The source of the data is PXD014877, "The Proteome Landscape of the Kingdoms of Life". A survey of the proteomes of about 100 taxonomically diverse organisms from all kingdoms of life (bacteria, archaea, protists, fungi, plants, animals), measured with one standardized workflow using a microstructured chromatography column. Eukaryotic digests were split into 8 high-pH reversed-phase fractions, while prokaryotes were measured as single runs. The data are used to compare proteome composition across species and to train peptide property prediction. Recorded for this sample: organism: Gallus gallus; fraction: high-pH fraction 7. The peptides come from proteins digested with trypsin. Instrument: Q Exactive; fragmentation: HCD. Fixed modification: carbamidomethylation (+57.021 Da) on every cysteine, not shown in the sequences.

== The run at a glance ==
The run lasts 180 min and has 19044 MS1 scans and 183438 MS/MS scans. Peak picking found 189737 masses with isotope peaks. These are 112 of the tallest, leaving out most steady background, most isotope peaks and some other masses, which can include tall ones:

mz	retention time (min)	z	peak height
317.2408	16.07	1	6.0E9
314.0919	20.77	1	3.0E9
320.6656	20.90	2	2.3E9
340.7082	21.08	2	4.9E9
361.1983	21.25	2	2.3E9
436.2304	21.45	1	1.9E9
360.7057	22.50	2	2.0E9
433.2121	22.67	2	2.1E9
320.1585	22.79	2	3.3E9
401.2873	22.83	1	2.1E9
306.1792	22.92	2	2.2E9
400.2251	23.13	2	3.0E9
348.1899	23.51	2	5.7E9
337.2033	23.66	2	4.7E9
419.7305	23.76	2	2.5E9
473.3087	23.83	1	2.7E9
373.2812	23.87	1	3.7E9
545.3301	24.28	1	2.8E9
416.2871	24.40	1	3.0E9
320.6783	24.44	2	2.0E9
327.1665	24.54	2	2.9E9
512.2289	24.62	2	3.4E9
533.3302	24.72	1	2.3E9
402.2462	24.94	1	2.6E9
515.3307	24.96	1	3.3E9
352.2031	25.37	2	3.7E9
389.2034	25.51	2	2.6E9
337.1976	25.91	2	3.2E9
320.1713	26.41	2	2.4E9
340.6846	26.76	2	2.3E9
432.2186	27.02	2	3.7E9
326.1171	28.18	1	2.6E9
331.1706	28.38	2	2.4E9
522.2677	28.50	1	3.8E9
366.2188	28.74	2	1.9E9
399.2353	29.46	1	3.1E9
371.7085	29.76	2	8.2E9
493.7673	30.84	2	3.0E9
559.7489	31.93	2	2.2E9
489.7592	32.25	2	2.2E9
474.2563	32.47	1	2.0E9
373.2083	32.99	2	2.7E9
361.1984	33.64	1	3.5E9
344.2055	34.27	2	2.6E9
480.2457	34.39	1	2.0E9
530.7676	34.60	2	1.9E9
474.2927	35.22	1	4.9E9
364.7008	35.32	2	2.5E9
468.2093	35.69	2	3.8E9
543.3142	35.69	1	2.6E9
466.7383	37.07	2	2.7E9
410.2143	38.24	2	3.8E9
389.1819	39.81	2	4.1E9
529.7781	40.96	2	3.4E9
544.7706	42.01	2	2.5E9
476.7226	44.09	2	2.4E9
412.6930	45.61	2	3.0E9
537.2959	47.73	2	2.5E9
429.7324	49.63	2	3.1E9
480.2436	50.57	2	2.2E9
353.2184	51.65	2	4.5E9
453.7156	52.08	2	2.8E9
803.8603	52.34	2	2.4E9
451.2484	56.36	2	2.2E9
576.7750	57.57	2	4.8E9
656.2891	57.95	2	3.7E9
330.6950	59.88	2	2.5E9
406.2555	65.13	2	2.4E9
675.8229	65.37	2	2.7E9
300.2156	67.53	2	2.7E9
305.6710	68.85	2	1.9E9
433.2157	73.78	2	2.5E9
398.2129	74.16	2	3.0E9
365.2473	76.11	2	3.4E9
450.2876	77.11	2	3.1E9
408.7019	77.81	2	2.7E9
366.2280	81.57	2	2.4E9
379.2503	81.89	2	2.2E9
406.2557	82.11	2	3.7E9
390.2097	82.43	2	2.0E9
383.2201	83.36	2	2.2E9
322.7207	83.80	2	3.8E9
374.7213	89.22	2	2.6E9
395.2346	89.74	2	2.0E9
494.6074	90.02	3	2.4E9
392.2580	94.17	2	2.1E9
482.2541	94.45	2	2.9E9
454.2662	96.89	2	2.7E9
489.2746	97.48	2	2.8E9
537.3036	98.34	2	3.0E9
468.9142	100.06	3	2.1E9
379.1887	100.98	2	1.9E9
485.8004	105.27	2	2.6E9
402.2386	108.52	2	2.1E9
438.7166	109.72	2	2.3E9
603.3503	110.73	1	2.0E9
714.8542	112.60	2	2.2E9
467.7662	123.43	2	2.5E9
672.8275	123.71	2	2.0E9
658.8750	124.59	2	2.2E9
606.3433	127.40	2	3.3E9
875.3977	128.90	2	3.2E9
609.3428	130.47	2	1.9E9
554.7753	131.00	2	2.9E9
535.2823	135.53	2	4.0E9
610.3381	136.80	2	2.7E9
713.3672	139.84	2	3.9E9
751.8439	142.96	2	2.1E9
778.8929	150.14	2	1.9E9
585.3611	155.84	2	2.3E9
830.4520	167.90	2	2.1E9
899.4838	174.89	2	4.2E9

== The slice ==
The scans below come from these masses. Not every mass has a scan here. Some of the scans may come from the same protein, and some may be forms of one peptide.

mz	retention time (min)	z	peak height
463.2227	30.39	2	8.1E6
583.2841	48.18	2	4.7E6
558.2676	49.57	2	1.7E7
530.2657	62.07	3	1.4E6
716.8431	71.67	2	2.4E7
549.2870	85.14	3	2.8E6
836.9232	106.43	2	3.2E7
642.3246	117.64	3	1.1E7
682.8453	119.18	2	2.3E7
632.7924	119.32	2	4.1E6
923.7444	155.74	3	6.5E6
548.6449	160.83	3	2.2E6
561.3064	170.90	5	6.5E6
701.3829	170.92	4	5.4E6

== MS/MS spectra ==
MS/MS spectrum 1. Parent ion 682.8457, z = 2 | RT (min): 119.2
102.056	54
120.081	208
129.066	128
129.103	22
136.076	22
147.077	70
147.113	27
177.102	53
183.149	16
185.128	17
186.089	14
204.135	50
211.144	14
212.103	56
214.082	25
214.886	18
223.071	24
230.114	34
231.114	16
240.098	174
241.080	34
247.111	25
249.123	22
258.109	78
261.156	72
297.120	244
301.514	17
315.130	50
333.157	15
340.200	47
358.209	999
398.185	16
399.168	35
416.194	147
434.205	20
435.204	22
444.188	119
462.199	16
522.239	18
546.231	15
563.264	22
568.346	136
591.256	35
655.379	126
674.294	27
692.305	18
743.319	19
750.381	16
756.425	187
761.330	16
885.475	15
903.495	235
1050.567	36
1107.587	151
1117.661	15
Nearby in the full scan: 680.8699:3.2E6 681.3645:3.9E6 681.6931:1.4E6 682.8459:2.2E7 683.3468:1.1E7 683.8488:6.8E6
Peak assignments: {"147.11": "y1", "204.14": "y2", "261.16": "y3", "358.21": "y4", "568.35": "y6", "655.38": "y7", "756.43": "y8", "903.50": "y9", "1050.57": "y10", "1107.59": "y11", "258.11": "b2", "315.13": "b3", "462.20": "b4", "129.10": "y1-H2O", "340.20": "y4-H2O", "240.10": "b2-H2O", "241.08": "b2-NH3", "297.12": "b3-H2O", "444.19": "b4-H2O", "591.26": "b5-H2O", "692.31": "b6-H2O", "102.06": "a1", "230.11": "a2", "434.21": "a4", "183.15": "internal PI-CO", "186.09": "internal QG", "211.14": "internal PI", "212.10": "internal PGG", "231.11": "internal FT-H2O", "249.12": "internal FT", "333.16": "internal QGF", "120.08": "imm(F)"}
Interpretation: EQGFFTSPIPGGK [99%]
Source protein: non-specific serine/threonine protein kinase (WNK1, A0A8V0YF83)

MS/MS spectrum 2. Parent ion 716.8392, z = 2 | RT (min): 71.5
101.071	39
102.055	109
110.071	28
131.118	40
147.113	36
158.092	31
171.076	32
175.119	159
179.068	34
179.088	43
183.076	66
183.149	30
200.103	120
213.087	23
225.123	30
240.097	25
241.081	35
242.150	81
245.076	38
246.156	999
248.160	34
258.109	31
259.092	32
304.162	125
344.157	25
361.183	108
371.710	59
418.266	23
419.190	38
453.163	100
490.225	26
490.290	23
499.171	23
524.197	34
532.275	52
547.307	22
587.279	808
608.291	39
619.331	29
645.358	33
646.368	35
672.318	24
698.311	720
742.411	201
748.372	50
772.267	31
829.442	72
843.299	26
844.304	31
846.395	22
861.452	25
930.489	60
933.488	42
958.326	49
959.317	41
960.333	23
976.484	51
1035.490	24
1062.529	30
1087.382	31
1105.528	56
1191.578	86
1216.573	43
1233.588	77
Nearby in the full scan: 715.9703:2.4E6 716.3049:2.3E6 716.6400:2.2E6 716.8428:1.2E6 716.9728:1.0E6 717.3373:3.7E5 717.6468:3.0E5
Peak assignments: {"147.11": "y1", "248.16": "y2", "490.29": "y4", "619.33": "y5", "748.37": "y6", "861.45": "y7", "976.48": "y8", "1105.53": "y9", "1233.59": "y10", "200.10": "b2", "608.29": "y10-H2O²⁺", "672.32": "y11-H2O²⁺", "183.08": "b2-NH3", "101.07": "imm(Q)", "102.06": "imm(E)"}
Interpretation: AQQEDIEELETK [90%]
Source protein: non-specific serine/threonine protein kinase (WNK1, A0A8V0YF83)
Further peaks fit a co-eluting peptide: NSCHGSEADEETSPLLDER (3+, m/z 715.97): y1 175.12, y2 304.16, y3 419.19, b4 499.17, y4 532.28, y5 645.36, y6 742.41, b7 772.27, y7 829.44, y8 930.49, b9 958.33, b10 1087.38

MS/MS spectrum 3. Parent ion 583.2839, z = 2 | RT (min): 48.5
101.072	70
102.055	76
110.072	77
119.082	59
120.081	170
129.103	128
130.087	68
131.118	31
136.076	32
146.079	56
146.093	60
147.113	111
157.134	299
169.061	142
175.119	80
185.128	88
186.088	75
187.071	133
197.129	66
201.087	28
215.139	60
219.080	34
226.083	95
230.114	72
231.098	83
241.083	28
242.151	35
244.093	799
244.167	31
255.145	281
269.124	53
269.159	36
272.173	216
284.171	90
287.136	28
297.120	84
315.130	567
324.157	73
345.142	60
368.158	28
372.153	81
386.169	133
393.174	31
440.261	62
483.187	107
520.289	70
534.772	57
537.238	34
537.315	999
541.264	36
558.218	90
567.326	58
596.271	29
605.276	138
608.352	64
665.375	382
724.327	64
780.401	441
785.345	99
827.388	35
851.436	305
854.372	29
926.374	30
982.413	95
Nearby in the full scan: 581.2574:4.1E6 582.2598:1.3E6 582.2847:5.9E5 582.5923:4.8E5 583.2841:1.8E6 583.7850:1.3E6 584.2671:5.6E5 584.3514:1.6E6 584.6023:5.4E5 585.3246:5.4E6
Peak assignments: {"175.12": "y1", "272.17": "y2", "440.26": "y4", "537.32": "y5", "608.35": "y6", "665.38": "y7", "780.40": "y8", "851.44": "y9", "187.07": "b2", "244.09": "b3", "315.13": "b4", "386.17": "b5", "558.22": "b7", "255.15": "y2-NH3", "520.29": "y5-NH3", "169.06": "b2-H2O", "226.08": "b3-H2O", "297.12": "b4-H2O", "368.16": "b5-H2O", "483.19": "b6-H2O", "102.06": "a1", "287.14": "a4", "186.09": "internal GGA"}
Interpretation: [Acetyl]-SGGAADGAPPAPR [99%]
Source protein: non-specific serine/threonine protein kinase (WNK1, A0A8V0YF83)

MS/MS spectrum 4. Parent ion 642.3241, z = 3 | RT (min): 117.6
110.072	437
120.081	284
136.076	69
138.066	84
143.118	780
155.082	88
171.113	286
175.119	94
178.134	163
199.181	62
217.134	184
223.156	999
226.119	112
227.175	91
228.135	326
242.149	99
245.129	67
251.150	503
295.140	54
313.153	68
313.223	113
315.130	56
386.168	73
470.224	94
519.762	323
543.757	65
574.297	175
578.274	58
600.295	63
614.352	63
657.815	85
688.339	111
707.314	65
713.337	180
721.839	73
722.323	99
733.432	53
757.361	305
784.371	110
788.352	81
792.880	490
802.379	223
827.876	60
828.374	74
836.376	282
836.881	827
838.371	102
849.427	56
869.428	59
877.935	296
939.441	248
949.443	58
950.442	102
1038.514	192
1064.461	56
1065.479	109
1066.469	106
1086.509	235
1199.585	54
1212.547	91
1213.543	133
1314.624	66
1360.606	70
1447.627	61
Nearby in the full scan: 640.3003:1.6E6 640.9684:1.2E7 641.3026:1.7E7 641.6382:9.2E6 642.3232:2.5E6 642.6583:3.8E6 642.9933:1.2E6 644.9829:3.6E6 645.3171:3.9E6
Peak assignments: {"175.12": "y1", "574.30": "y5", "688.34": "y6", "802.38": "y7", "939.44": "y8", "470.22": "y8²⁺", "1086.51": "y9", "543.76": "y9²⁺", "1199.59": "y10", "600.30": "y10²⁺", "1314.62": "y11", "657.82": "y11²⁺", "721.84": "y12²⁺", "757.36": "y13²⁺", "792.88": "y14²⁺", "849.43": "y15²⁺", "877.94": "y16²⁺", "171.11": "b2", "228.14": "b3", "784.37": "y7-H2O", "713.34": "y12-NH3²⁺", "869.43": "y16-NH3²⁺", "143.12": "a2", "242.15": "internal GLA", "315.13": "internal AQD", "386.17": "internal AAQD", "110.07": "imm(H)", "120.08": "imm(F)"}
Interpretation: GIGLAAQDIFHNNPSSQR [99%]
Source protein: Magnesium transporter NIPA1 isoform 1 (A0A480XWL8, Sus scrofa)

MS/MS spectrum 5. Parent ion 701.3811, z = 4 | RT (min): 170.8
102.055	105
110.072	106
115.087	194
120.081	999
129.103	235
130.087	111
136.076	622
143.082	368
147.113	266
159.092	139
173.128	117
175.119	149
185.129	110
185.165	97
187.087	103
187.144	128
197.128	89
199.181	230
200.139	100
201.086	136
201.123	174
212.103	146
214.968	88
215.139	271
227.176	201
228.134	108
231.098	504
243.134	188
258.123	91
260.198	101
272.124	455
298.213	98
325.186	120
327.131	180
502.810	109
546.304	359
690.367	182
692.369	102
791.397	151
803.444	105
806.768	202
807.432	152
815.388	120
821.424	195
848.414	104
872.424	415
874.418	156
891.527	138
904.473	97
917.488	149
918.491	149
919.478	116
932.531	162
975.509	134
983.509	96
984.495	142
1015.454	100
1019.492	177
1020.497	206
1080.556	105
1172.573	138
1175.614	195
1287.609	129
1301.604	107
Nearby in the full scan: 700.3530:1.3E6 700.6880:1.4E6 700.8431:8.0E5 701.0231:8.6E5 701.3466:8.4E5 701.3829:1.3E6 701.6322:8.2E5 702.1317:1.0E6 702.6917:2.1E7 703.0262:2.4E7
Peak assignments: {"147.11": "y1", "821.42": "y7", "984.50": "y8", "1172.57": "y10", "1301.60": "y11", "983.51": "y17²⁺", "806.77": "y21³⁺", "143.08": "b2", "272.12": "b3", "129.10": "y1-H2O", "130.09": "y1-NH3", "692.37": "b7-NH3", "115.09": "a2", "325.19": "internal IPN", "102.06": "imm(E)", "110.07": "imm(H)", "136.08": "imm(Y)"}
Interpretation: AAEIPNIKPDILIIESTYGTHIHEK [90%]
Source protein: Cleavage and polyadenylation specificity factor subunit 3 (CPSF3, Q9UKF6, Homo sapiens)

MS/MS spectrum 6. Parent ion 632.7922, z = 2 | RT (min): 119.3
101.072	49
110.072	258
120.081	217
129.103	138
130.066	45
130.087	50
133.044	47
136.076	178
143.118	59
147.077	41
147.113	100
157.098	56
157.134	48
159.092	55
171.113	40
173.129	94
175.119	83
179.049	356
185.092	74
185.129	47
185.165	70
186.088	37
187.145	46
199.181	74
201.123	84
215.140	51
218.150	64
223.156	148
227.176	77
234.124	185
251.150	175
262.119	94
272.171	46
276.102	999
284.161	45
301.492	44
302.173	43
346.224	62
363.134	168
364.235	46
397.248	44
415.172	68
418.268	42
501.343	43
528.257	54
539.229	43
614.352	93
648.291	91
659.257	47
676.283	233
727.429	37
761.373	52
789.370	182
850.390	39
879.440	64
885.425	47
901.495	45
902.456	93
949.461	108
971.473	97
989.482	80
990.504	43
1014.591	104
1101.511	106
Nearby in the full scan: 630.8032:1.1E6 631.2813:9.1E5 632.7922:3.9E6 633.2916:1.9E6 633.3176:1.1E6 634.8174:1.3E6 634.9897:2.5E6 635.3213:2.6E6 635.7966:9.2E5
Peak assignments: {"179.05": "y1", "276.10": "y2", "363.13": "y3", "262.12": "b2", "539.23": "b4", "676.28": "b5", "789.37": "b6", "902.46": "b7", "989.48": "b8", "659.26": "b5-NH3", "885.43": "b7-NH3", "971.47": "b8-H2O", "234.12": "a2", "648.29": "a5", "761.37": "a6", "157.10": "internal SP-CO", "173.13": "internal LS-CO", "185.09": "internal SP", "199.18": "internal IL-CO", "201.12": "internal LS", "223.16": "internal HI-CO", "227.18": "internal IL", "251.15": "internal HI", "364.24": "internal HIL", "415.17": "internal NYH", "528.26": "internal NYHI", "110.07": "imm(H)", "120.08": "imm(F)", "133.04": "imm(C(cam))", "136.08": "imm(Y)"}
Interpretation: NFNYHILSPC [99%]
Source protein: Cleavage and polyadenylation specificity factor subunit 3 (CPSF3, Q9UKF6, Homo sapiens)

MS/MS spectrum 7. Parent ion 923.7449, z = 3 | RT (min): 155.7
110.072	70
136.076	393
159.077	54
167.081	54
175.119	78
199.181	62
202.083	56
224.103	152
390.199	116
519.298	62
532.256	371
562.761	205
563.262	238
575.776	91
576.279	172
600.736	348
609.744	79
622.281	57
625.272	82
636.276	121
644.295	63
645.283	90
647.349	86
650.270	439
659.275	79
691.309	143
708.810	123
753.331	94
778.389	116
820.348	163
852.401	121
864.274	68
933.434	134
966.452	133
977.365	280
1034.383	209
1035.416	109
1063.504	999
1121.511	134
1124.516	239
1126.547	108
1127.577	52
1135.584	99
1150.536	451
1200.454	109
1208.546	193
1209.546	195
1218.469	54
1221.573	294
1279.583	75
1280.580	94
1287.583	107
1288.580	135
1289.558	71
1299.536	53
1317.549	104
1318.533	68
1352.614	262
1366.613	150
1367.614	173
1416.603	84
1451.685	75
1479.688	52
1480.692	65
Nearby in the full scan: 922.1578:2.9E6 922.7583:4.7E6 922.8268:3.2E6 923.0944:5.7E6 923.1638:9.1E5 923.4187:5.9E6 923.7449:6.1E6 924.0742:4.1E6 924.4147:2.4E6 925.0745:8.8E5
Peak assignments: {"175.12": "y1", "647.35": "y6", "778.39": "y7", "966.45": "y9", "1063.50": "y10", "532.26": "y10²⁺", "1150.54": "y11", "575.78": "y11²⁺", "1221.57": "y12", "1352.61": "y13", "1451.69": "y14", "977.37": "b8", "1034.38": "b9", "1218.47": "b11", "609.74": "b11²⁺", "1317.55": "b12", "659.28": "b12²⁺", "1416.60": "b13", "708.81": "b13²⁺", "1200.45": "b11-H2O", "600.74": "b11-H2O²⁺", "1299.54": "b12-H2O", "650.27": "b12-H2O²⁺", "159.08": "internal AS", "110.07": "imm(H)", "576.28": "y11²⁺ iso1"}
Interpretation: SM[Oxidation]DHFDDIGPSVVMASPGMMQSGLSR at M+1 [99%]
Source protein: Cleavage and polyadenylation specificity factor subunit 3 (CPSF3, Q9UKF6, Homo sapiens)

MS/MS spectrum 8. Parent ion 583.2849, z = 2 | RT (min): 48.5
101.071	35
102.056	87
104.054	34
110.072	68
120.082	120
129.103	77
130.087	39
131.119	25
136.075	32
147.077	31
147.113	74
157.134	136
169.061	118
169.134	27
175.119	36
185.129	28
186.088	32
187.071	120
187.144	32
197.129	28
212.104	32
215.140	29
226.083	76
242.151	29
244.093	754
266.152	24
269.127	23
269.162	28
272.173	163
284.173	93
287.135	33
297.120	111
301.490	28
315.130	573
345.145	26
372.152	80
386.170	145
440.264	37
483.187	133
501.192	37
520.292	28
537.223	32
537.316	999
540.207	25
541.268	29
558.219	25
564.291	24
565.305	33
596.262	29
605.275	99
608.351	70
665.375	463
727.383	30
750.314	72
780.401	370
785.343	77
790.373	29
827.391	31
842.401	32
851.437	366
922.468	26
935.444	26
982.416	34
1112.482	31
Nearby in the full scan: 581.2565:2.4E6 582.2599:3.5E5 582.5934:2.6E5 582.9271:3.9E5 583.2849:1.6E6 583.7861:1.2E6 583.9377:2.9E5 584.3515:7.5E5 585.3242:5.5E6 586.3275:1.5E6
The same precursor as scan 3 and at about the same time. Shared peaks include that scan's y1, y2, y4, y5, y6, y7, y8 and y9.
Peak assignments: {"175.12": "y1", "272.17": "y2", "440.26": "y4", "537.32": "y5", "608.35": "y6", "665.38": "y7", "780.40": "y8", "851.44": "y9", "922.47": "y10", "187.07": "b2", "244.09": "b3", "315.13": "b4", "386.17": "b5", "501.19": "b6", "558.22": "b7", "520.29": "y5-NH3", "169.06": "b2-H2O", "226.08": "b3-H2O", "297.12": "b4-H2O", "483.19": "b6-H2O", "540.21": "b7-H2O", "102.06": "a1", "287.14": "a4", "186.09": "internal GGA", "266.15": "internal APP"}
Interpretation: [Acetyl]-SGGAADGAPPAPR [99%]
Source protein: non-specific serine/threonine protein kinase (WNK1, A0A8V0YF83)

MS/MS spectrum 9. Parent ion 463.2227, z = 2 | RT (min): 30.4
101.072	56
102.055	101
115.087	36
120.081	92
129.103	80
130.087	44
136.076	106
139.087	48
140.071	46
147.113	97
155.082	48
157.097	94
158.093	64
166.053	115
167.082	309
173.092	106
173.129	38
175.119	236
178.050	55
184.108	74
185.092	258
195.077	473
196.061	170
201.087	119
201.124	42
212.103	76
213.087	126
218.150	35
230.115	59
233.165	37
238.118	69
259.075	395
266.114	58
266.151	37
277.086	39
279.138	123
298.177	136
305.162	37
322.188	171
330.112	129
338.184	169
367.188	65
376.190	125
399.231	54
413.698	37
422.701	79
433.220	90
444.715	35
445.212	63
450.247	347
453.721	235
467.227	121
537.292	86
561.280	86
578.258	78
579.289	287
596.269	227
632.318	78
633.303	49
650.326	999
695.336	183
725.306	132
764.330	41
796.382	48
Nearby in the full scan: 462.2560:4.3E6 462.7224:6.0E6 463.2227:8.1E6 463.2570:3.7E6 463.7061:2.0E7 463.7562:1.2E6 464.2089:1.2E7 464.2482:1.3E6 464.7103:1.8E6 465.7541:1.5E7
Peak assignments: {"175.12": "y1", "338.18": "y2", "467.23": "y3", "596.27": "y4", "695.34": "y5", "796.38": "y6", "230.12": "b2", "158.09": "y1-NH3", "578.26": "y4-H2O", "212.10": "b2-H2O", "213.09": "b2-NH3", "101.07": "a1", "453.72": "precursor-H2O²⁺", "102.06": "imm(E)", "136.08": "imm(Y)"}
Interpretation: QTVEEYR at M+1 [90%]
Source protein: pre-rRNA 2'-O-ribose RNA methyltransferase FTSJ3 (FTSJ3, Q5ZKM1)

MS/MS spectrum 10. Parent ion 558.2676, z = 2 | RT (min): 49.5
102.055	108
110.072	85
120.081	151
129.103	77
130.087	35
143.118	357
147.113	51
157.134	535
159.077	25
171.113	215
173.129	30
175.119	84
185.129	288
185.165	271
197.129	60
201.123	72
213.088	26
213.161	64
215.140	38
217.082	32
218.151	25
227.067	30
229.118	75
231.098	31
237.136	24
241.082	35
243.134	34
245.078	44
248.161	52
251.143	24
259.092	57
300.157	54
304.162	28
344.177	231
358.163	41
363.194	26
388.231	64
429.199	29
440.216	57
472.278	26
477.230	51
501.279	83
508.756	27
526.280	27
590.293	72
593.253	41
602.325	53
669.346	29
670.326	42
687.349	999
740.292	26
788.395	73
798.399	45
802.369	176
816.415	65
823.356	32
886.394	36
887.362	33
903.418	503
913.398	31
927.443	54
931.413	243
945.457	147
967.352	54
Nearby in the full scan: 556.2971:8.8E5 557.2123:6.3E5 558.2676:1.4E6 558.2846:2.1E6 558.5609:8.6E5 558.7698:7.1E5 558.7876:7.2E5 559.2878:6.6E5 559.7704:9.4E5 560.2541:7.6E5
Peak assignments: {"175.12": "y1", "388.23": "y3", "590.29": "y5", "687.35": "y6", "344.18": "y6²⁺", "802.37": "y7", "931.41": "y8", "185.13": "b2", "429.20": "b4", "913.40": "y8-H2O", "157.13": "a2", "213.09": "internal DP", "215.14": "internal LE-CO", "217.08": "internal ED-CO", "227.07": "internal ED-H2O", "243.13": "internal LE", "245.08": "internal ED", "358.16": "internal LED", "102.06": "imm(E)"}
Interpretation: ALEDPSDNVR [99%]
Source protein: TEPSIN adaptor related protein complex 4 accessory protein (TEPSIN, A0A8V1ADF7)
Further peaks fit a co-eluting peptide: AVEEPLNDTK (2+, m/z 558.28): y1 147.11, b2 171.11, y2 248.16, b3 300.16, y4 477.23, y7 816.42, y8 945.46

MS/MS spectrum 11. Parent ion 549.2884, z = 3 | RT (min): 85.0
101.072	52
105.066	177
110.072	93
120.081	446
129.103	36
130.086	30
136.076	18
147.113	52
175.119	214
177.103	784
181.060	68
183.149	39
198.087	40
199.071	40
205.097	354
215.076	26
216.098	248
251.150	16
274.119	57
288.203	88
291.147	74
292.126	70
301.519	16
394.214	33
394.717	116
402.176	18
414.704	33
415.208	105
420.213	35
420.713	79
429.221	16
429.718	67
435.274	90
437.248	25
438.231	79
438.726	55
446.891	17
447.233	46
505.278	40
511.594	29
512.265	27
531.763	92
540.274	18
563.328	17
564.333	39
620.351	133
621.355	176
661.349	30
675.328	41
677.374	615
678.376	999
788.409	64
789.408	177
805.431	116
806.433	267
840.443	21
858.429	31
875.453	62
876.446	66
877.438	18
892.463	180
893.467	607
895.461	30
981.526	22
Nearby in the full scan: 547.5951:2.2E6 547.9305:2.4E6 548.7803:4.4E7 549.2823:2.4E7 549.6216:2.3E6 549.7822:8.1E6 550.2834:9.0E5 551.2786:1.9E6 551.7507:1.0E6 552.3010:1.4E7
Peak assignments: -
Interpretation: no reliable match

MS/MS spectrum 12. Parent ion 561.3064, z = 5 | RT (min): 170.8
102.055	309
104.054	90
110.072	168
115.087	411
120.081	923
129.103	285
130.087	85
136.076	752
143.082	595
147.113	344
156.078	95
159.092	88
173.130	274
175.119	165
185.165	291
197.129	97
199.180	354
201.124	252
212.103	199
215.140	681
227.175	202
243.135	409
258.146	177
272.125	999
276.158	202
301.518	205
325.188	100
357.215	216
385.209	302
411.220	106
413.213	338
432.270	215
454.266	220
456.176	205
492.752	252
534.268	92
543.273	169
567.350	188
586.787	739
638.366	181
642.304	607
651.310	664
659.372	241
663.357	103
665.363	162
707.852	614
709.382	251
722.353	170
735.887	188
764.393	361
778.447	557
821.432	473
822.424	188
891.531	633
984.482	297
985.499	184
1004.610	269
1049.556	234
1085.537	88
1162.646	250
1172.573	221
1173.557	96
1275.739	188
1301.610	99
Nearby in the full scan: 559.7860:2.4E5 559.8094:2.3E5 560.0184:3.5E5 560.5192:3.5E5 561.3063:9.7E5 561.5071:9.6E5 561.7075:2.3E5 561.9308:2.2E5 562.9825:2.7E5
Same neutral mass as scan 5, at another charge and at about the same time. Shared peaks include that scan's b2, b3, y1, y7, y8, y10 and y11.
Peak assignments: {"147.11": "y1", "276.16": "y2", "413.21": "y3", "663.36": "y5", "764.39": "y6", "821.43": "y7", "411.22": "y7²⁺", "984.48": "y8", "492.75": "y8²⁺", "1085.54": "y9", "543.27": "y9²⁺", "1172.57": "y10", "586.79": "y10²⁺", "1301.61": "y11", "651.31": "y11²⁺", "707.85": "y12²⁺", "143.08": "b2", "272.13": "b3", "385.21": "b4", "709.38": "b7", "1049.56": "b10", "1162.65": "b11", "1275.74": "b12", "638.37": "b12²⁺", "129.10": "y1-H2O", "130.09": "y1-NH3", "258.15": "y2-H2O", "534.27": "y9-H2O²⁺", "642.30": "y11-H2O²⁺", "115.09": "a2", "357.22": "a4", "199.18": "internal IL-CO", "212.10": "internal PN", "215.14": "internal EI-CO", "227.18": "internal IL", "243.14": "internal EI", "325.19": "internal IPN", "454.27": "internal IKPD", "665.36": "internal PNIKPD", "102.06": "imm(E)", "110.07": "imm(H)", "136.08": "imm(Y)"}
Interpretation: AAEIPNIKPDILIIESTYGTHIHEK [99%]
Source protein: Cleavage and polyadenylation specificity factor subunit 3 (CPSF3, Q9UKF6, Homo sapiens)

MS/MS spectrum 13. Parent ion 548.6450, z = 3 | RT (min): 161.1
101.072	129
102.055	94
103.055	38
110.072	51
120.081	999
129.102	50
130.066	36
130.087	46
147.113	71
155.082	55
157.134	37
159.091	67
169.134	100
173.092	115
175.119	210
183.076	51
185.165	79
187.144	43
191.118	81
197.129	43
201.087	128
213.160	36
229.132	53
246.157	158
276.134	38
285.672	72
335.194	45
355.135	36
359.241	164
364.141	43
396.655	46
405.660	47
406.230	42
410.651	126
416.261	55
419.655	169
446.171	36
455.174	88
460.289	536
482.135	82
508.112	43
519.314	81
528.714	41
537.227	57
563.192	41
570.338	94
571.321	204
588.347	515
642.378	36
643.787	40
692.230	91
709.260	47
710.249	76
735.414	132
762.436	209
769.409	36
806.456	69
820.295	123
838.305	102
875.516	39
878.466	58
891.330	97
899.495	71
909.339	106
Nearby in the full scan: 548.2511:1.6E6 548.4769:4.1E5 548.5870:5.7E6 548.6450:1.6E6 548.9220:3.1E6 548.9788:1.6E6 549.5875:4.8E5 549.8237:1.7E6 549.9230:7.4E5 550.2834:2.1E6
Peak assignments: {"147.11": "y1", "335.19": "y3", "406.23": "y4", "519.31": "y5", "762.44": "y8", "875.52": "y9", "213.16": "b2", "769.41": "b8", "129.10": "y1-H2O", "130.09": "y1-NH3", "185.17": "a2", "102.06": "imm(E)"}
Interpretation: VLDAEGLALGSVIATSK [90%]
Source protein: pre-rRNA 2'-O-ribose RNA methyltransferase FTSJ3 (FTSJ3, Q5ZKM1)

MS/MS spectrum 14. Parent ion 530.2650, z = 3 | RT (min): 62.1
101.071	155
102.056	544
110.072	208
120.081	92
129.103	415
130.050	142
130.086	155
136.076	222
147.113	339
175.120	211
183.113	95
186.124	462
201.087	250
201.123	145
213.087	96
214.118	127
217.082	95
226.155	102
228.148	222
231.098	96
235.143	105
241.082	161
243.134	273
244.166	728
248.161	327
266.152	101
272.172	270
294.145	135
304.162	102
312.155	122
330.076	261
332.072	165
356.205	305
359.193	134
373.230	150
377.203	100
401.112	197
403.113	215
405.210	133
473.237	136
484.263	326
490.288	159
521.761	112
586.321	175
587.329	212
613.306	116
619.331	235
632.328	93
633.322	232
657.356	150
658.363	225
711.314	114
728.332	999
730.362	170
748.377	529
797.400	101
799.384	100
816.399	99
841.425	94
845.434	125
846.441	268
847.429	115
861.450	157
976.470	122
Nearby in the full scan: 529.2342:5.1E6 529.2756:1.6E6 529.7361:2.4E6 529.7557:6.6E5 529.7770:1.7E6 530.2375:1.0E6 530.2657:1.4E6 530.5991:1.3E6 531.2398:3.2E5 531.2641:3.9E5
Relative to scan 2, this peptide measures about 156.11 Da heavier. Shared peaks include that scan's y1, y2, y4, y5, y6 and y7. Shifted by that mass: scan 2's b2 to 356.21 (b3 here).
Peak assignments: {"147.11": "y1", "248.16": "y2", "377.20": "y3", "490.29": "y4", "619.33": "y5", "748.38": "y6", "861.45": "y7", "228.15": "b2", "356.21": "b3", "484.26": "b4", "613.31": "b5", "728.33": "b6", "841.43": "b7", "129.10": "y1-H2O", "130.09": "y1-NH3", "359.19": "y3-H2O", "730.36": "y6-H2O", "101.07": "imm(Q)", "102.06": "imm(E)"}
Interpretation: RAQQEDIEELETK [99%]
Source protein: non-specific serine/threonine protein kinase (WNK1, A0A8V0YF83)

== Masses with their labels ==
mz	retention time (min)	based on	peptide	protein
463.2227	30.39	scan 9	QTVEEYR at M+1	FTSJ3
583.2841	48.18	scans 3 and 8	[Acetyl]-SGGAADGAPPAPR	WNK1
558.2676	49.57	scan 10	ALEDPSDNVR	TEPSIN
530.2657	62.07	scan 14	RAQQEDIEELETK	WNK1
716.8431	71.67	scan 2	AQQEDIEELETK	WNK1
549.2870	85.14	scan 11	unknown	-
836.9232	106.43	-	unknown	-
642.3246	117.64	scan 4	GIGLAAQDIFHNNPSSQR	Magnesium transporter NIPA1 isoform 1 (A0A480XWL8)
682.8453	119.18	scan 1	EQGFFTSPIPGGK	WNK1
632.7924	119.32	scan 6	NFNYHILSPC	CPSF3
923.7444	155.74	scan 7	SM[Oxidation]DHFDDIGPSVVMASPGMMQSGLSR at M+1	CPSF3
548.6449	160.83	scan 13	VLDAEGLALGSVIATSK	FTSJ3
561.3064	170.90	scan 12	AAEIPNIKPDILIIESTYGTHIHEK	CPSF3
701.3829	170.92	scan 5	AAEIPNIKPDILIIESTYGTHIHEK	CPSF3

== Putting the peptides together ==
- Scans 1, 2, 3, 8 and 14: 4 peptides of non-specific serine/threonine protein kinase (WNK1, A0A8V0YF83). These scans cover residues 2-14, 203-215 and 1767-1779 of its 2880 residues.
- Scans 5, 6, 7 and 12: 3 peptides of Cleavage and polyadenylation specificity factor subunit 3 (CPSF3, Q9UKF6, Homo sapiens). These scans cover residues 190-214, 313-338 and 489-498 of its 684 residues.
- Scans 9 and 13: 2 peptides of pre-rRNA 2'-O-ribose RNA methyltransferase FTSJ3 (FTSJ3, Q5ZKM1). These scans cover residues 649-665 and 709-715 of its 832 residues.